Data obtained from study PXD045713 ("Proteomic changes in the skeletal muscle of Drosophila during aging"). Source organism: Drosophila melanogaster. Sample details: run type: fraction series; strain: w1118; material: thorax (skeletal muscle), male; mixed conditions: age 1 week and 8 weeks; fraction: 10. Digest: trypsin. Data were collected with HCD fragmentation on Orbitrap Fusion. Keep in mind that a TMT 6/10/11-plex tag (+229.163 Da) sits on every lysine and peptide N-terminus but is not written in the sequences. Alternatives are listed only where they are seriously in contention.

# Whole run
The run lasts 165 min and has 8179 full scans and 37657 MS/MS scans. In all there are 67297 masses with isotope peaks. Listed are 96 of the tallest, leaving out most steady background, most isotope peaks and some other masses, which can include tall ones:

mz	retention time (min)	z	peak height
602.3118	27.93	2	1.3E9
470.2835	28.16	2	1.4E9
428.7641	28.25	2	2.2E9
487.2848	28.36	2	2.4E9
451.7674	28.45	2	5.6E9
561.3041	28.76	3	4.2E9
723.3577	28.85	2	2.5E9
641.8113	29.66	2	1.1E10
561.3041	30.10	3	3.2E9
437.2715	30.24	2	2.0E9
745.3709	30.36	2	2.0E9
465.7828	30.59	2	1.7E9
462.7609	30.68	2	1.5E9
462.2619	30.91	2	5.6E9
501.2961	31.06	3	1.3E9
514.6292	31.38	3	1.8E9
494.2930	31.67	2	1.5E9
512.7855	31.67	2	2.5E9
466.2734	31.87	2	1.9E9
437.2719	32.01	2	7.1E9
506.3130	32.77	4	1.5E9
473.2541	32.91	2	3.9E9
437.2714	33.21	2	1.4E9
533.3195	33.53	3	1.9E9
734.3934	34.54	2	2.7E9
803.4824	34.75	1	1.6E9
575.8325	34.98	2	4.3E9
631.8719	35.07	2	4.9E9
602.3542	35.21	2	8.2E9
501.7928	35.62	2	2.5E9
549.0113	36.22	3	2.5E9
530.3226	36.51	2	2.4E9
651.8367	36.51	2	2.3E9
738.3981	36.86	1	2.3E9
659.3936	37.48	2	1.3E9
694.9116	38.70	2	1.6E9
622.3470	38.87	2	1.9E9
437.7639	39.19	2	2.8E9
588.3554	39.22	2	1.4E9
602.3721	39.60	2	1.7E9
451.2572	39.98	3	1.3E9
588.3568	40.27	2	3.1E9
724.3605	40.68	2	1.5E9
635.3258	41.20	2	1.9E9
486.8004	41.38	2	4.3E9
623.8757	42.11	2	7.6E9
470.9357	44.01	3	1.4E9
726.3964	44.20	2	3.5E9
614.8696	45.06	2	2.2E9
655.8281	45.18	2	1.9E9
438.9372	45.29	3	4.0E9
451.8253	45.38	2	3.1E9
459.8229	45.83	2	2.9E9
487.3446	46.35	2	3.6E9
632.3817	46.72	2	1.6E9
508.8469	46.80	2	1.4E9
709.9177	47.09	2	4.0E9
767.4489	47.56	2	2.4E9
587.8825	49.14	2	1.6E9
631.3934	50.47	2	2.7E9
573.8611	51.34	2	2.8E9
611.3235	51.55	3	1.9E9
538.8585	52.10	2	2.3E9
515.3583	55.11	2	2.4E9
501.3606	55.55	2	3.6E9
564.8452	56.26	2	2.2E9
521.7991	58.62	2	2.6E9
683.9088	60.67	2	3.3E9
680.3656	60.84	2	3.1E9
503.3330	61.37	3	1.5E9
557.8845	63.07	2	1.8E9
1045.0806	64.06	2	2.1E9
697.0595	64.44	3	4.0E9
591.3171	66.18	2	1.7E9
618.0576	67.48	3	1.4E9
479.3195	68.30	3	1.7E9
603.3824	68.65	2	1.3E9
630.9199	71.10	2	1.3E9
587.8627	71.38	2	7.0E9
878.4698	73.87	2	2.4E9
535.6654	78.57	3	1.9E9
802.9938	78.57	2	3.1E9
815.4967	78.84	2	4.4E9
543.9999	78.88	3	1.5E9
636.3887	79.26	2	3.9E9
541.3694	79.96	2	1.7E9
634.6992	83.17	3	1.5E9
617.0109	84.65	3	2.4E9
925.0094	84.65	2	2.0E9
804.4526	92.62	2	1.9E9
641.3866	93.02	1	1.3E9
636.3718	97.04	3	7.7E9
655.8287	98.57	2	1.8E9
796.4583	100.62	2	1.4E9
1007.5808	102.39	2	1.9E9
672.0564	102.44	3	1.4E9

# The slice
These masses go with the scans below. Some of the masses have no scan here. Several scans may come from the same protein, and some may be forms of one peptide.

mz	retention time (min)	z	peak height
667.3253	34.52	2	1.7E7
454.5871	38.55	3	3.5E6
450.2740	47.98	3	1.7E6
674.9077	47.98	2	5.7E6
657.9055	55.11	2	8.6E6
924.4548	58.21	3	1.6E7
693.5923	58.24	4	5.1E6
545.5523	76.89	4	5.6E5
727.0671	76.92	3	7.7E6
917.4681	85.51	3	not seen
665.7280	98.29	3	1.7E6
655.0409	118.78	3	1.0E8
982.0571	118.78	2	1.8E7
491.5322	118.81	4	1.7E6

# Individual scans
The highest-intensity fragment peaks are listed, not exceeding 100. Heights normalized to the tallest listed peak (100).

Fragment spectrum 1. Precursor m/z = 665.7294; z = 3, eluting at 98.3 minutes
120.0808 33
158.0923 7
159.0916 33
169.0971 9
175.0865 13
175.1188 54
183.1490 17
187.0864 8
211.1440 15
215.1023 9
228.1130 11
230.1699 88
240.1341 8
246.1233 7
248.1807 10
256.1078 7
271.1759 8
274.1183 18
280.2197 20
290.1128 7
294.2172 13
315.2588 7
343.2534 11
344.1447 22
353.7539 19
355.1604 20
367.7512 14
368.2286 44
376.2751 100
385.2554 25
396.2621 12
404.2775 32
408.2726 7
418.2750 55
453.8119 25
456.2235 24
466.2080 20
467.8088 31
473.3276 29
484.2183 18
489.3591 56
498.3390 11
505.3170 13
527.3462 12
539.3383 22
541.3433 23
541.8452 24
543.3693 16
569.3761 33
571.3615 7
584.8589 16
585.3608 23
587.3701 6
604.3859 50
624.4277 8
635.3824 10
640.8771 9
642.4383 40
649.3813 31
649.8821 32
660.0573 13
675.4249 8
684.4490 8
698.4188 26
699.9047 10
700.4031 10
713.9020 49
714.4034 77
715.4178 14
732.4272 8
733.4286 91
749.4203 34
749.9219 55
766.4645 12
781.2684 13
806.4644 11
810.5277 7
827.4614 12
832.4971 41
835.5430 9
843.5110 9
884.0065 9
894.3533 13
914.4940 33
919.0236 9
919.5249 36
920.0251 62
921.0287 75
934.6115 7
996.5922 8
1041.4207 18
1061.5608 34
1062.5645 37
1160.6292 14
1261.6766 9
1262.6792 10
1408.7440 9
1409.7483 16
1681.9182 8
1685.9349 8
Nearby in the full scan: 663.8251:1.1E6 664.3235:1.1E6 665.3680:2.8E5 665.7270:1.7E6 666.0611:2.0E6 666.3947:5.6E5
Plausible peptides:
1. KFTVFSEEALPLR	0.99
Source protein: LP22879p (CG15018, Q6NLM7)
Explained peaks:
120.08 → imm. F
158.09 → y1-NH3
175.12 → y1
230.17 → whole tag
271.18 → y2-NH3
294.22 → b1++
367.75 → b2++
368.23 → y3-NH3
385.26 → y3
418.28 → b3++
467.81 → b4++
498.34 → y4
541.34 → b5++
541.85 → b5++ M+1
569.38 → y5
584.86 → b6++
585.36 → b6++ M+1
649.38 → b7++
649.88 → b7++ M+1
660.06 → parent-NH3+++
698.42 → y6
713.90 → b8++
714.40 → b8++ M+1
749.42 → b9++
749.92 → b9++ M+1
827.46 → y7
835.54 → b3
914.49 → y8
934.61 → b4
1061.56 → y9
1062.56 → y9 M+1
1160.63 → y10
1261.68 → y11
1262.68 → y11 M+1
1408.74 → y12

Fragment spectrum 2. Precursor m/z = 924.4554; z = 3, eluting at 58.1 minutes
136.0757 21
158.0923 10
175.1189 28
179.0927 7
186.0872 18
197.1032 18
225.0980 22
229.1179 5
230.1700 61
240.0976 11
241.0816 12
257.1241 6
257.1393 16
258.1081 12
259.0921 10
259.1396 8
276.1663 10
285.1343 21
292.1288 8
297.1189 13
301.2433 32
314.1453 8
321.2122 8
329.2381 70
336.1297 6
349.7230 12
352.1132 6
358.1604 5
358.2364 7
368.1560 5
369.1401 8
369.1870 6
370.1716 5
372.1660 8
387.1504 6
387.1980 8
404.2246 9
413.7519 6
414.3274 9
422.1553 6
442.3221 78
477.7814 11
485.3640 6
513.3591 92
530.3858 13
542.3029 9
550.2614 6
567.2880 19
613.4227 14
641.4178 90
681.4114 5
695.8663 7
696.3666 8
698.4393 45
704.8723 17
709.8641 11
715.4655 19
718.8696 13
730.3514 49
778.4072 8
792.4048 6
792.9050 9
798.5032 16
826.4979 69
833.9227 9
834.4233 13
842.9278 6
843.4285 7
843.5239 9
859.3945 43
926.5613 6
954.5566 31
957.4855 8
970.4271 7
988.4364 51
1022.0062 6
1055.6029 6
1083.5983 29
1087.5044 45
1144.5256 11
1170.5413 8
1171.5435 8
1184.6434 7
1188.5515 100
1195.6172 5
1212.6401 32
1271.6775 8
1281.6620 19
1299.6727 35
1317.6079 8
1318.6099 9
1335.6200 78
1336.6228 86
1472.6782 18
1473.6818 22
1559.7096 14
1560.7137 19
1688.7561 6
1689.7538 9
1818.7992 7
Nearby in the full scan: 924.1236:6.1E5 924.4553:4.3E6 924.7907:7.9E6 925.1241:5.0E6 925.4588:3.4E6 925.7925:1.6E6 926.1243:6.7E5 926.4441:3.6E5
Plausible peptides:
1. VIAQGQQEESHFTVEEYYQTR	0.99
Source protein: LD23292p (Mcr, Q9VLT3)
Explained peaks:
136.08 → imm. Y
158.09 → y1-NH3
175.12 → y1
186.09 → int. QG
197.10 → int. SH-CO
225.10 → int. SH
229.12 → int. VE
230.17 → whole tag
240.10 → int. QE-H2O
241.08 → int. EE-H2O
257.12 → int. QQ
257.14 → int. HF-CO
258.11 → int. QE
259.09 → int. EE
259.14 → y2-NH3
276.17 → y2
285.13 → int. HF
292.13 → int. YQ
301.24 → a1
314.15 → int. QGQ
329.24 → b1
358.16 → int. VEE
369.14 → int. QEE-H2O
372.17 → int. SHF
387.15 → int. QEE
387.20 → y3-NH3
404.22 → y3
414.33 → a2
422.16 → int. EEY
442.32 → b2
485.36 → a3
513.36 → b3
550.26 → y4-NH3
567.29 → y4
613.42 → a4
641.42 → b4
681.41 → b5-NH3
698.44 → b5
709.86 → b11-H2O++
718.87 → b11++
730.35 → y5
792.40 → b12++
792.91 → b12++ M+1
798.50 → a6
826.50 → b6
833.92 → b13-H2O++
834.42 → b13-H2O++ M+1
842.93 → b13++
843.43 → b13++ M+1
859.39 → y6
926.56 → a7
954.56 → b7
970.43 → y7-H2O
988.44 → y7
1055.60 → a8
1083.60 → b8
1087.50 → y8
1170.54 → y9-H2O
1171.54 → y9-H2O M+1
1184.64 → a9
1188.55 → y9
1195.62 → b9-NH3
1212.64 → b9
1271.68 → a10
1281.66 → b10-H2O
1299.67 → b10
1317.61 → y10-H2O
1318.61 → y10-H2O M+1
1335.62 → y10
1336.62 → y10 M+1
1472.68 → y11
1473.68 → y11 M+1
1559.71 → y12
1560.71 → y12 M+1
1688.76 → y13
1689.75 → y13 M+1

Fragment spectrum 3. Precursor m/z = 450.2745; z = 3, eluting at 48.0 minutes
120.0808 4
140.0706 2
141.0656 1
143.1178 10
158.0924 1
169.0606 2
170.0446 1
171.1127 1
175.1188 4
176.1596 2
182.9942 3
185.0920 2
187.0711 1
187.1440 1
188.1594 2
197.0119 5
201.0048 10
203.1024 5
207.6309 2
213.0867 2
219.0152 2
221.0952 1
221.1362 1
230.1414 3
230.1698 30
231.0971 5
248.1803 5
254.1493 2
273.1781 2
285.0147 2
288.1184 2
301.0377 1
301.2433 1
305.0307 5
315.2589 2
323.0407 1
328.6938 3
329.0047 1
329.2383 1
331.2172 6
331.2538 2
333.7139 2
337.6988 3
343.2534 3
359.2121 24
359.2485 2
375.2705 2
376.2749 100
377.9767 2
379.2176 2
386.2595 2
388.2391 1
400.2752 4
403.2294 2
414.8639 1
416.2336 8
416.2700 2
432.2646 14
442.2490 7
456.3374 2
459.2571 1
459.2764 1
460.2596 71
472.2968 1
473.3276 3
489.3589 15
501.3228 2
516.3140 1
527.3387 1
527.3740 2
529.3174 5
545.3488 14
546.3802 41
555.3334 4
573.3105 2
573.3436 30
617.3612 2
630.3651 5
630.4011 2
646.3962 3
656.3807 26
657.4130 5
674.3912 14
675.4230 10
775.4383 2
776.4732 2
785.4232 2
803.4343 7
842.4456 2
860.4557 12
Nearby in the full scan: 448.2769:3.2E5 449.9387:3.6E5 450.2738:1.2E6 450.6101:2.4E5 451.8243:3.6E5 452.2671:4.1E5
Plausible peptides:
1. ETITEGIK	0.99
Source protein: LD23292p (Mcr, Q9VLT3)
Explained peaks:
143.12 → int. GI-CO
169.06 → int. EG-H2O
171.11 → int. GI
187.07 → int. EG
203.10 → int. TE-CO
213.09 → int. TE-H2O
230.17 → whole tag
231.10 → int. TE
288.12 → int. TEG
331.22 → a1
359.21 → b1
359.25 → y1-NH3
376.27 → y1
432.26 → a2
442.25 → b2-H2O
460.26 → b2
489.36 → y2
545.35 → a3
546.38 → y3
555.33 → b3-H2O
573.34 → b3
646.40 → a4
656.38 → b4-H2O
657.41 → y4-H2O
674.39 → b4
675.42 → y4
775.44 → a5
776.47 → y5
785.42 → b5-H2O
803.43 → b5
842.45 → b6-H2O
860.46 → b6

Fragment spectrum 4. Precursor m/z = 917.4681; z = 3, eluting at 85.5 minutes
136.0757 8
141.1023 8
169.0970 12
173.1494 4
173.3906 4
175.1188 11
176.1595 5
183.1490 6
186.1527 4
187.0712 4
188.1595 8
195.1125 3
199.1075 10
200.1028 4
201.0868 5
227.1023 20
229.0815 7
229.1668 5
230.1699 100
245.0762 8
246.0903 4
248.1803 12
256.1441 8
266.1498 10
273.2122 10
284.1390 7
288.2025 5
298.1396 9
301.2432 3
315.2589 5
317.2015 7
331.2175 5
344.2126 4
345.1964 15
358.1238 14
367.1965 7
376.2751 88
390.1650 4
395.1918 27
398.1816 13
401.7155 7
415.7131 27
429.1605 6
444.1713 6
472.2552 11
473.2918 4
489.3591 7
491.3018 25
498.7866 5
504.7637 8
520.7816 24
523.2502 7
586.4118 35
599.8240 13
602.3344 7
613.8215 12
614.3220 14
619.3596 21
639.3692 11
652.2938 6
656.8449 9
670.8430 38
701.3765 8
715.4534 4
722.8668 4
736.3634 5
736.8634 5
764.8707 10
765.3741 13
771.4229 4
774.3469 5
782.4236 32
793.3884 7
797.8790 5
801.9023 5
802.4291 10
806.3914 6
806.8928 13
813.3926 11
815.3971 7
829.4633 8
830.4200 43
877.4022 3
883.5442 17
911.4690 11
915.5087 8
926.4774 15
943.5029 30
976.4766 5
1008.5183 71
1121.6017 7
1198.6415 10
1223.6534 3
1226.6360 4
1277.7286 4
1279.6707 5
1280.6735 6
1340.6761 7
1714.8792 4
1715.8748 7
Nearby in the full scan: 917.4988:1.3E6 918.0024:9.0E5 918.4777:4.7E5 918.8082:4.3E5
Plausible peptides:
1. ERGEEIPWNMGTLPEYQDK	0.98
Source protein: LD24657p (DmP29, Q9W0X3)
Explained peaks:
136.08 → imm. Y
187.07 → int. GE
199.11 → int. PE-CO
227.10 → int. PE
230.17 → whole tag
246.09 → int. NM
256.14 → int. PW-CO
284.14 → int. PW
331.22 → a1
376.28 → y1
390.17 → int. PEY
398.18 → int. PWN
415.71 → b5++
472.26 → b6++
473.29 → y2-H2O
491.30 → y2
504.76 → y6++
520.78 → b7++
602.33 → y3-NH3
613.82 → b8++
614.32 → b8++ M+1
619.36 → y3
670.84 → b9++
701.38 → b4
736.36 → b10++
736.86 → b10++ M+1
764.87 → b11++
765.37 → b11++ M+1
782.42 → y4
802.43 → a5
806.39 → b12-H2O++
813.39 → b5-NH3
815.40 → b12++
830.42 → b5
911.47 → y5
915.51 → a6
926.48 → b6-NH3
943.50 → b6
976.48 → b15-NH3++
1008.52 → y6
1121.60 → y7
1198.64 → a8
1226.64 → b8
1279.67 → y9
1280.67 → y9 M+1
1340.68 → b9

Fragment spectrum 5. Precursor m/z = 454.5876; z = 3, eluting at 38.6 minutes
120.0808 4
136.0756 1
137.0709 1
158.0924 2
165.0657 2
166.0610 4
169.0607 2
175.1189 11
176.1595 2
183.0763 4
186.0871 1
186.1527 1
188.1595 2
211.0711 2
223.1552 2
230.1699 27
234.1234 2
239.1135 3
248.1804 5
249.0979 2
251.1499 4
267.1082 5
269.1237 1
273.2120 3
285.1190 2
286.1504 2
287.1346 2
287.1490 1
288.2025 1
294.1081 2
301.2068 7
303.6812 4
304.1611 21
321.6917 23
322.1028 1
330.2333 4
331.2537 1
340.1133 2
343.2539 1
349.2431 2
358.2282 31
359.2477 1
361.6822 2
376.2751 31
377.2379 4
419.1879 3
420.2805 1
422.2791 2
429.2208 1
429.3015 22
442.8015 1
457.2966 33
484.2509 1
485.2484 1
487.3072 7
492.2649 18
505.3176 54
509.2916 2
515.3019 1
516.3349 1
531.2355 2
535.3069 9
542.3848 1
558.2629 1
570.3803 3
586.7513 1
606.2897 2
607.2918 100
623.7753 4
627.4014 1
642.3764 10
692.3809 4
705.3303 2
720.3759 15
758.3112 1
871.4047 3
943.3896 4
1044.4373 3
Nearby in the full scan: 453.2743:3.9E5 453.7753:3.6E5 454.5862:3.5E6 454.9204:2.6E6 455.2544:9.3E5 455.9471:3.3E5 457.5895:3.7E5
Plausible peptides:
1. FDDIHEK	0.99
Source protein: IP21319p (CG14103, Q0E8D0)
Explained peaks:
120.08 → imm. F
223.16 → int. IH-CO
230.17 → whole tag
239.11 → int. HE-CO
249.10 → int. HE-H2O
251.15 → int. IH
267.11 → int. HE
321.69 → y3++
349.24 → a1
359.25 → y1-NH3
376.28 → y1
377.24 → b1
429.22 → b5++
484.25 → y6-H2O++
487.31 → y2-H2O
492.26 → b2
505.32 → y2
607.29 → b3
642.38 → y3
692.38 → a4
720.38 → b4

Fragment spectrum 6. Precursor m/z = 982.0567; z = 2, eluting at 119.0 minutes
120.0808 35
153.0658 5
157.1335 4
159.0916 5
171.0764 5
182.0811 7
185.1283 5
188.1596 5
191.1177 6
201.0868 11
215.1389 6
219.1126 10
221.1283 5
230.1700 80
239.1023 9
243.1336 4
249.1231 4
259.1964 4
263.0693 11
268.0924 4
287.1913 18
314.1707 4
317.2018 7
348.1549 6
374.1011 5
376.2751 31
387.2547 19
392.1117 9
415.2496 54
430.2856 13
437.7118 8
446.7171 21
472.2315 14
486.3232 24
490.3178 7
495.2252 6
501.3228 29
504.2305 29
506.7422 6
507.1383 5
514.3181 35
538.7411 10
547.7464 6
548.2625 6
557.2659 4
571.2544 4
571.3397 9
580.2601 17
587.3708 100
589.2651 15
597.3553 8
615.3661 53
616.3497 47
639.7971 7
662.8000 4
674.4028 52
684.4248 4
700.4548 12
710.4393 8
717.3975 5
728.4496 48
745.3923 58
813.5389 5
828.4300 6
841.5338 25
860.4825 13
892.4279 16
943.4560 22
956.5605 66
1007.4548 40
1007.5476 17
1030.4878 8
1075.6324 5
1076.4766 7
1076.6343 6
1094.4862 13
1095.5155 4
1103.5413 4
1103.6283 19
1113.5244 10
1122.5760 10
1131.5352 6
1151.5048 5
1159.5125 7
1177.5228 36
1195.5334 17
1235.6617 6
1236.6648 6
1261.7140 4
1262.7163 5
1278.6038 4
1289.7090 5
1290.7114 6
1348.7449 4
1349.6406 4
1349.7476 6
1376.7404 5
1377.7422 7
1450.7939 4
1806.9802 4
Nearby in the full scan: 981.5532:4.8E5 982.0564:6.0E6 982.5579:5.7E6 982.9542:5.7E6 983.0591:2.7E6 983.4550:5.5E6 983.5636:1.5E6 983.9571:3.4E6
Plausible peptides:
1. GQVTLIDFWSPNK	0.99
Source protein: Trans-1,2-dihydrobenzene-1,2-diol dehydrogenase (Dmel\CG3609, Q9VQB4)
Explained peaks:
120.08 → imm. F
159.09 → imm. W
215.14 → int. TL
230.17 → whole tag
259.20 → a1
287.19 → b1
376.28 → y1
387.25 → a2
415.25 → b2
486.32 → a3
490.32 → y2
514.32 → b3
587.37 → y3
597.36 → b4-H2O
615.37 → b4
674.40 → y4
700.45 → a5
710.44 → b5-H2O
728.45 → b5
813.54 → a6
841.53 → b6
860.48 → y5
956.56 → b7
1007.55 → y6
1075.63 → a8
1076.63 → a8 M+1
1103.63 → b8
1122.58 → y7
1235.66 → y8
1236.66 → y8 M+1
1261.71 → a9
1262.72 → a9 M+1
1289.71 → b9
1290.71 → b9 M+1
1348.74 → y9
1349.75 → y9 M+1
1376.74 → b10
1377.74 → b10 M+1
Probable second peptide in the scan: SLADEM[Oxidation]DSTFAELAGY, 2+, precursor 982.95. Ions: y1 182.08, y2 239.10, b2 430.29, b3 501.32, b4 616.35, b5 745.39, b6 892.43, b7 1007.45, b8 1094.49, b9 1195.53

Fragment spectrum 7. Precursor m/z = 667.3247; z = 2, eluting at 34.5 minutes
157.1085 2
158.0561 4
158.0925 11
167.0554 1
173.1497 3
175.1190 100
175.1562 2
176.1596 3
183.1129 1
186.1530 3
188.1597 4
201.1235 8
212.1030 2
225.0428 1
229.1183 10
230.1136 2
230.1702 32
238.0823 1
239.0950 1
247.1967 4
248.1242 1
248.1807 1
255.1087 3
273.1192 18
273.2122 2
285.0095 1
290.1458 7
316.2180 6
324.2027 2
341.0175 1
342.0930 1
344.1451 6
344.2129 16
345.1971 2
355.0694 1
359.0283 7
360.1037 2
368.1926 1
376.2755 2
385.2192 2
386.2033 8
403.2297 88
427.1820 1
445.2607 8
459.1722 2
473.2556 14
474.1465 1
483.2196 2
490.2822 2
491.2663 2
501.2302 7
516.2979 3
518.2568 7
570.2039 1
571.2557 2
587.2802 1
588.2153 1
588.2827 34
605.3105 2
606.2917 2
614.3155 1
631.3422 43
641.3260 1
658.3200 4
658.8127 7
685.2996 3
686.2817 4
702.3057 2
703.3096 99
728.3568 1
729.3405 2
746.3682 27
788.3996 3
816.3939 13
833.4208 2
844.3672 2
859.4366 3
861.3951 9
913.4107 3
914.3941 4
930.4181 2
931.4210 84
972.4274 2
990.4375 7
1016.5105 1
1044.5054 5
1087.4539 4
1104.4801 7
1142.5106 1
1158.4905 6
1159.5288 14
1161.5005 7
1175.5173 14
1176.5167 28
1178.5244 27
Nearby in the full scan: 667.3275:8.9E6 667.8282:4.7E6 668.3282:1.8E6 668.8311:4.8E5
Plausible peptides:
1. NEDDIDLDR	0.99
Source protein: Drebrin-like protein (Abp1, Q9VU84)
Explained peaks:
157.11 → y1-H2O
158.09 → y1-NH3
175.12 → y1
201.12 → int. DI-CO
229.12 → int. DI
230.17 → whole tag
273.12 → y2-NH3
290.15 → y2
316.22 → a1
342.09 → int. EDD-H2O
344.15 → int. DDI
344.21 → b1
360.10 → int. EDD
385.22 → y3-H2O
386.20 → y3-NH3
403.23 → y3
445.26 → a2
459.17 → int. DDID
473.26 → b2
501.23 → y4-NH3
518.26 → y4
571.26 → b3-NH3
588.28 → b3
614.32 → y5-NH3
631.34 → y5
658.32 → parent-H2O++
658.81 → parent-NH3++
685.30 → b4-H2O
686.28 → b4-NH3
703.31 → b4
728.36 → y6-H2O
729.34 → y6-NH3
746.37 → y6
788.40 → a5
816.39 → b5
844.37 → y7-NH3
861.40 → y7
913.41 → b6-H2O
914.39 → b6-NH3
931.42 → b6
972.43 → y8-H2O
990.44 → y8
1016.51 → a7
1044.51 → b7
1142.51 → b8-NH3
1159.53 → b8

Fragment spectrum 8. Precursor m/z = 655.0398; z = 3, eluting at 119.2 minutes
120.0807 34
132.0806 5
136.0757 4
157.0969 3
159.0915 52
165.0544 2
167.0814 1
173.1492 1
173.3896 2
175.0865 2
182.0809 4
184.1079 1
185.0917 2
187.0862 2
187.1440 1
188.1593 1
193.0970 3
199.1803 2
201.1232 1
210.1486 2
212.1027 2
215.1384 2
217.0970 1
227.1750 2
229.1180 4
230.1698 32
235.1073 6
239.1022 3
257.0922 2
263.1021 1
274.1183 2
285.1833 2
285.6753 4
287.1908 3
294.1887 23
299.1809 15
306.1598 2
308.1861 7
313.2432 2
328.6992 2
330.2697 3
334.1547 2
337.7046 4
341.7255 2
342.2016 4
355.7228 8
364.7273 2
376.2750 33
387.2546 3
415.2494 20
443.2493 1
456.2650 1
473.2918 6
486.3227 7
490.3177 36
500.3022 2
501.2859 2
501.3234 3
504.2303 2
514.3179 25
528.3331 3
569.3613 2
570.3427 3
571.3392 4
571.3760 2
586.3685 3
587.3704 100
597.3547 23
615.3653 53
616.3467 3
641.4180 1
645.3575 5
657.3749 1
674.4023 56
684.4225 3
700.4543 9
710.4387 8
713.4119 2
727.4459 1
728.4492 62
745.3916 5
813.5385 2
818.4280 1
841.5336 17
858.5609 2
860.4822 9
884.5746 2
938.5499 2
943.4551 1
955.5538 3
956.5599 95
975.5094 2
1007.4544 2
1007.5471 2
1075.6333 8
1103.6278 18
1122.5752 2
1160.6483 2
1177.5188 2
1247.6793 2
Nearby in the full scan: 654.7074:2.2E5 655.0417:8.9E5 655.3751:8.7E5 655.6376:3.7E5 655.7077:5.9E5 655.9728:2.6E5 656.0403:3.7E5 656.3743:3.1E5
The same neutral mass as scan 6, at another charge and at about the same time. Shared peaks include that scan's b8, y1, y2, y3, y4, y5, y6 and y7.
Plausible peptides:
1. GQVTLIDFWSPNK	0.99
Source protein: Trans-1,2-dihydrobenzene-1,2-diol dehydrogenase (Dmel\CG3609, Q9VQB4)
Explained peaks:
120.08 → imm. F
157.10 → int. SP-CO
159.09 → imm. W
167.08 → int. SP-H2O
184.11 → int. PN-CO
185.09 → int. SP
187.14 → int. TL-CO
199.18 → int. LI-CO
201.12 → int. VT
212.10 → int. PN
215.14 → int. TL
227.18 → int. LI
229.12 → int. ID
230.17 → whole tag
235.11 → int. DF-CO
263.10 → int. DF
274.12 → int. WS
285.68 → y3-NH3++
287.19 → b1
294.19 → y3++
306.16 → int. FW-CO
328.70 → y4-H2O++
334.15 → int. FW
337.70 → y4++
342.20 → int. LID
376.28 → y1
387.25 → a2
415.25 → b2
443.25 → int. TLID
473.29 → y2-NH3
486.32 → a3
490.32 → y2
514.32 → b3
569.36 → y3-H2O
570.34 → y3-NH3
587.37 → y3
597.35 → b4-H2O
615.37 → b4
657.37 → y4-NH3
674.40 → y4
700.45 → a5
710.44 → b5-H2O
728.45 → b5
813.54 → a6
841.53 → b6
860.48 → y5
938.55 → b7-H2O
956.56 → b7
1007.55 → y6
1075.63 → a8
1103.63 → b8
1122.58 → y7

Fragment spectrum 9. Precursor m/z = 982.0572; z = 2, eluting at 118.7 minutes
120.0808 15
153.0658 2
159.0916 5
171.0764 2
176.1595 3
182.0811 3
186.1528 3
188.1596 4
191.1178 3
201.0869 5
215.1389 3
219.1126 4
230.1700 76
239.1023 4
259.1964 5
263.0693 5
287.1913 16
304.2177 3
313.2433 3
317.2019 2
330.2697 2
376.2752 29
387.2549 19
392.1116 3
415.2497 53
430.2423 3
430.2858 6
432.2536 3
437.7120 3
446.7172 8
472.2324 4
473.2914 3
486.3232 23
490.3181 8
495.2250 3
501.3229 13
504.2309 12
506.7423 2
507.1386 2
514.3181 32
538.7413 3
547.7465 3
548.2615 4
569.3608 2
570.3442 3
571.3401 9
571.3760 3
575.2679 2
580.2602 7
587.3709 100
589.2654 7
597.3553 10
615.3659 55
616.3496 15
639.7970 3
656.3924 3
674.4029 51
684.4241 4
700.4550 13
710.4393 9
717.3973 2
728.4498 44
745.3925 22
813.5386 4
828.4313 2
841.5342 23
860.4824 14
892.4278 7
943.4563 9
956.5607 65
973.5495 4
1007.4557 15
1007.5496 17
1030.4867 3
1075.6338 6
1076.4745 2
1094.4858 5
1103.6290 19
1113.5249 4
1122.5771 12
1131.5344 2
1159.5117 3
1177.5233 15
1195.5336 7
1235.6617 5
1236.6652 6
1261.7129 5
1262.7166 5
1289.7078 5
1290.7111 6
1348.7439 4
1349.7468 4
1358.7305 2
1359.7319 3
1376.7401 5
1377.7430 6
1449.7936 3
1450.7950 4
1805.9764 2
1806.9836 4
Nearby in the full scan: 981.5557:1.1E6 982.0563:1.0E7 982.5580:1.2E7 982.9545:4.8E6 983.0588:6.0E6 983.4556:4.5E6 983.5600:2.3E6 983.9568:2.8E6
The same precursor as scan 6 and at about the same time. Shared peaks include scan 6's y2, y3, y4, y5, y6, y7, y8 and y9.
Plausible peptides:
1. GQVTLIDFWSPNK	0.99
Source protein: Trans-1,2-dihydrobenzene-1,2-diol dehydrogenase (Dmel\CG3609, Q9VQB4)
Explained peaks:
120.08 → imm. F
159.09 → imm. W
215.14 → int. TL
230.17 → whole tag
259.20 → a1
287.19 → b1
376.28 → y1
387.25 → a2
415.25 → b2
473.29 → y2-NH3
486.32 → a3
490.32 → y2
514.32 → b3
569.36 → y3-H2O
570.34 → y3-NH3
587.37 → y3
597.36 → b4-H2O
615.37 → b4
656.39 → y4-H2O
674.40 → y4
700.46 → a5
710.44 → b5-H2O
728.45 → b5
813.54 → a6
841.53 → b6
860.48 → y5
956.56 → b7
973.55 → parent-NH3++
1007.55 → y6
1075.63 → a8
1103.63 → b8
1122.58 → y7
1235.66 → y8
1236.67 → y8 M+1
1261.71 → a9
1262.72 → a9 M+1
1289.71 → b9
1290.71 → b9 M+1
1348.74 → y9
1349.75 → y9 M+1
1358.73 → b10-H2O
1359.73 → b10-H2O M+1
1376.74 → b10
1377.74 → b10 M+1
1449.79 → y10
1450.80 → y10 M+1
Probable second peptide in the scan: SLADEM[Oxidation]DSTFAELAGY, 2+, precursor 982.95. Ions: y1 182.08, y2 239.10, b2 430.29, b3 501.32, b4 616.35, b5 745.39, b6 892.43, b7 1007.46, b8 1094.49, b9 1195.53

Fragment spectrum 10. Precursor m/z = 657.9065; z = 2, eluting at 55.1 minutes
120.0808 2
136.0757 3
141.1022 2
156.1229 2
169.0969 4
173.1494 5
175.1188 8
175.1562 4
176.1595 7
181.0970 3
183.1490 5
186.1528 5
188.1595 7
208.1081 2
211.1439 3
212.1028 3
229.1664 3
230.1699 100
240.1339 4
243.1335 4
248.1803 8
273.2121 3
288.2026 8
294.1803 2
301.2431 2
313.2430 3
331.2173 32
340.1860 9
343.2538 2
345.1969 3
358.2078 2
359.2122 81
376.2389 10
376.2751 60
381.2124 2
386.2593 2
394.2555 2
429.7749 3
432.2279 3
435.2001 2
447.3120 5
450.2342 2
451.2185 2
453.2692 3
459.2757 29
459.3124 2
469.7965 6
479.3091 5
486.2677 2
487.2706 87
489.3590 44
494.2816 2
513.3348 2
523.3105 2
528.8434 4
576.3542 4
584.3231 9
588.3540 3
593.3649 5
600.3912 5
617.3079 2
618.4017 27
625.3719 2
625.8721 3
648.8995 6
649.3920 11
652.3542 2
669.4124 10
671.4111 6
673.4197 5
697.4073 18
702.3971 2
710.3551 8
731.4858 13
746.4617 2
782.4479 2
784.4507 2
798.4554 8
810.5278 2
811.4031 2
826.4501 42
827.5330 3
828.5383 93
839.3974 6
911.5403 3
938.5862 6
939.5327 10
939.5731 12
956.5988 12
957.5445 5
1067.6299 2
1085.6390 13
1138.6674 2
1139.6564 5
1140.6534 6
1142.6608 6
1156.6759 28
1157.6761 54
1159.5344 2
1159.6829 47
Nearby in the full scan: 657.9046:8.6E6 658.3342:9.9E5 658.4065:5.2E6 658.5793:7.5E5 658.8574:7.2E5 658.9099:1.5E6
Plausible peptides:
1. EQPLELK	0.99
Source protein: FI03643p (polybromo-RA, B7FNJ0)
Explained peaks:
183.15 → int. PL-CO
211.14 → int. PL
230.17 → whole tag
243.13 → int. LE
331.22 → a1
340.19 → int. PLE
359.21 → b1
376.28 → y1
453.27 → int. PLEL
459.28 → a2
469.80 → y6-H2O++
487.27 → b2
489.36 → y2
584.32 → b3
600.39 → y3-H2O
618.40 → y3
648.90 → parent-H2O++
649.39 → parent-NH3++
669.41 → a4
697.41 → b4
731.49 → y4
798.46 → a5
810.53 → y5-H2O
826.45 → b5
828.54 → y5
911.54 → a6
938.59 → y6-H2O
939.53 → b6
939.57 → y6-NH3
956.60 → y6

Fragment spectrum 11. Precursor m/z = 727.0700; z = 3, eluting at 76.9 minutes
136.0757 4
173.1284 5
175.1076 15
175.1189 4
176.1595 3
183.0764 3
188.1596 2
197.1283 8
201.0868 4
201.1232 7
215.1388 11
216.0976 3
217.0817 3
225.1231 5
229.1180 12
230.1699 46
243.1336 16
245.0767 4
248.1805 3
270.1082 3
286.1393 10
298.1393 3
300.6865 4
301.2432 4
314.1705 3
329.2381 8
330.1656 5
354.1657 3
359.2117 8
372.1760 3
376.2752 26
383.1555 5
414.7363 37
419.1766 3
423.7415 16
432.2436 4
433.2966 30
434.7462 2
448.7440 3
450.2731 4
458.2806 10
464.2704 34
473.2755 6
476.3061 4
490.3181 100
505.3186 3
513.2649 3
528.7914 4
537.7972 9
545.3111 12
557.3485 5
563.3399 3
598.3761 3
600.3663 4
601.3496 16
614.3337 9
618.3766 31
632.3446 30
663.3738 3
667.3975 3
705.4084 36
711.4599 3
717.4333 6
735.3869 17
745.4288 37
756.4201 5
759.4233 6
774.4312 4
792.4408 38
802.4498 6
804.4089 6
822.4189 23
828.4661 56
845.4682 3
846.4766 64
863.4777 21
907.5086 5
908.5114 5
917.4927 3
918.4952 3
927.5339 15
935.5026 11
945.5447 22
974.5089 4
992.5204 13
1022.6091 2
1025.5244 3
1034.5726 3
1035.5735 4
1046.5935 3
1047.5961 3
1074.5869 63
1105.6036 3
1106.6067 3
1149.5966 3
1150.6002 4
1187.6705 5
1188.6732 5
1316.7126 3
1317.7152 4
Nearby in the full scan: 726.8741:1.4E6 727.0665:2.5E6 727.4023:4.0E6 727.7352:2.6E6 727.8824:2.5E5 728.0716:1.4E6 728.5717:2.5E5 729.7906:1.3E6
Plausible peptides:
1. EVSSLTVEIEASSQGGK	0.99
Source protein: LD23292p (Mcr, Q9VLT3)
Explained peaks:
173.13 → int. SL-CO
183.08 → int. EA-H2O
197.13 → int. LT-H2O
201.09 → int. EA
201.12 → int. SL
215.14 → int. LT
216.10 → int. SQ
225.12 → int. EI-H2O
229.12 → int. VE
230.17 → whole tag
243.13 → int. EI
314.17 → int. IEA
330.17 → int. TVE
354.17 → int. EIE-H2O
359.21 → b1
372.18 → int. EIE
376.28 → y1
432.24 → y7++
433.30 → y2
458.28 → b2
490.32 → y3
545.31 → b3
600.37 → y4-H2O
601.35 → y4-NH3
614.33 → b4-H2O
618.38 → y4
632.34 → b4
705.41 → y5
717.43 → a5
745.43 → b5
774.43 → y13++
792.44 → y6
828.47 → b6-H2O
845.47 → y7-H2O
846.48 → b6
863.48 → y7
927.53 → b7-H2O
945.54 → b7
974.51 → y8-H2O
992.52 → y8
1046.59 → a8
1047.60 → a8 M+1
1074.59 → b8
1105.60 → y9
1106.61 → y9 M+1
1187.67 → b9
1188.67 → b9 M+1
1316.71 → b10
1317.72 → b10 M+1

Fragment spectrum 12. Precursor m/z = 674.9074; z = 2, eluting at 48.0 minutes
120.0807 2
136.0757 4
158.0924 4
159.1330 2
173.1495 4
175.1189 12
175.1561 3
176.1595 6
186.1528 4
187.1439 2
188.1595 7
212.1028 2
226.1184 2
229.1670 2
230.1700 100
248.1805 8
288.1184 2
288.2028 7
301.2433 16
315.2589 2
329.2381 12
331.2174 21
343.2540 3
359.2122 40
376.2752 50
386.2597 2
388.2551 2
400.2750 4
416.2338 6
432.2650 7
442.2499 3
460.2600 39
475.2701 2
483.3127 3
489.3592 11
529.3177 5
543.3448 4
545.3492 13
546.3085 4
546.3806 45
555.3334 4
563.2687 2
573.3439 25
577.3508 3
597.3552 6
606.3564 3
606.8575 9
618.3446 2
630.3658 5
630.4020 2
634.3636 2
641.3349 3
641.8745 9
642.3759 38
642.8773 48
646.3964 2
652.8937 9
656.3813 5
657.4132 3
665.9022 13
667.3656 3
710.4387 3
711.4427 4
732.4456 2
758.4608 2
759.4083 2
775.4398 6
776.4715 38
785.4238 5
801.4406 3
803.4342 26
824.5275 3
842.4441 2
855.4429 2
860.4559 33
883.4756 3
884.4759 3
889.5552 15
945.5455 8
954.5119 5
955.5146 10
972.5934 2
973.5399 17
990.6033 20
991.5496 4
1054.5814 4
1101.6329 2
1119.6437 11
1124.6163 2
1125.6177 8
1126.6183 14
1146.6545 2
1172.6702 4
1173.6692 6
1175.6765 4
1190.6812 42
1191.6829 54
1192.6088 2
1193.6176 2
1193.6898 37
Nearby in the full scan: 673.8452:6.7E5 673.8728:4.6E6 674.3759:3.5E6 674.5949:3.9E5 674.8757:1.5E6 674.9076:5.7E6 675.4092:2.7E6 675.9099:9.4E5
Same neutral mass as scan 3, at another charge and at about the same time. The peaks in common include that scan's b2, b3, b5, b6, y1, y2, y3 and y5.
Plausible peptides:
1. ETITEGIK	0.99
Source protein: LD23292p (Mcr, Q9VLT3)
Explained peaks:
230.17 → whole tag
288.12 → int. TEG
331.22 → a1
359.21 → b1
376.28 → y1
432.27 → a2
442.25 → b2-H2O
460.26 → b2
489.36 → y2
545.35 → a3
546.38 → y3
555.33 → b3-H2O
573.34 → b3
656.38 → b4-H2O
657.41 → y4-H2O
665.90 → parent-H2O++
758.46 → y5-H2O
775.44 → a5
776.47 → y5
785.42 → b5-H2O
803.43 → b5
842.44 → b6-H2O
860.46 → b6
889.56 → y6
945.55 → a7
972.59 → y7-H2O
973.54 → b7
990.60 → y7

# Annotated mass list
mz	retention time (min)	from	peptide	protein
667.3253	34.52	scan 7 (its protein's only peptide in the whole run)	NEDDIDLDR	Abp1 (rests on one peptide)
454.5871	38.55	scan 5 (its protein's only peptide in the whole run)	FDDIHEK	IP21319p (Q0E8D0) (rests on one peptide)
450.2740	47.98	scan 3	ETITEGIK	Mcr
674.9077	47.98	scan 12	ETITEGIK	Mcr
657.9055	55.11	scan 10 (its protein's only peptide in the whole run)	EQPLELK	polybromo-RA (rests on one peptide)
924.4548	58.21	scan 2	VIAQGQQEESHFTVEEYYQTR	Mcr
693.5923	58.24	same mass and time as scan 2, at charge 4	VIAQGQQEESHFTVEEYYQTR	Mcr
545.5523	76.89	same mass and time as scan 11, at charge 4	EVSSLTVEIEASSQGGK	Mcr
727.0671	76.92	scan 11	EVSSLTVEIEASSQGGK	Mcr
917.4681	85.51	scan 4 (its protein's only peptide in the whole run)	ERGEEIPWNMGTLPEYQDK	DmP29 (rests on one peptide)
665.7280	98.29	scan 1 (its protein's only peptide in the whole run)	KFTVFSEEALPLR	LP22879p (Q6NLM7) (rests on one peptide)
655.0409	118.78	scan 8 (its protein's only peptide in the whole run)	GQVTLIDFWSPNK	Trans-1,2-dihydrobenzene-1,2-diol dehydrogenase (Q9VQB4) (rests on one peptide)
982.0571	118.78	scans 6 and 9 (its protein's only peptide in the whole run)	GQVTLIDFWSPNK	Trans-1,2-dihydrobenzene-1,2-diol dehydrogenase (Q9VQB4) (rests on one peptide)
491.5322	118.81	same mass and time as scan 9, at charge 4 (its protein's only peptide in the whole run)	GQVTLIDFWSPNK	Trans-1,2-dihydrobenzene-1,2-diol dehydrogenase (Q9VQB4) (rests on one peptide)

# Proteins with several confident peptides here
- Scans 2, 3, 11 and 12: 3 peptides of LD23292p (Mcr, Q9VLT3). These scans cover residues 309-329, 711-718 and 1498-1514 of its 1760 residues.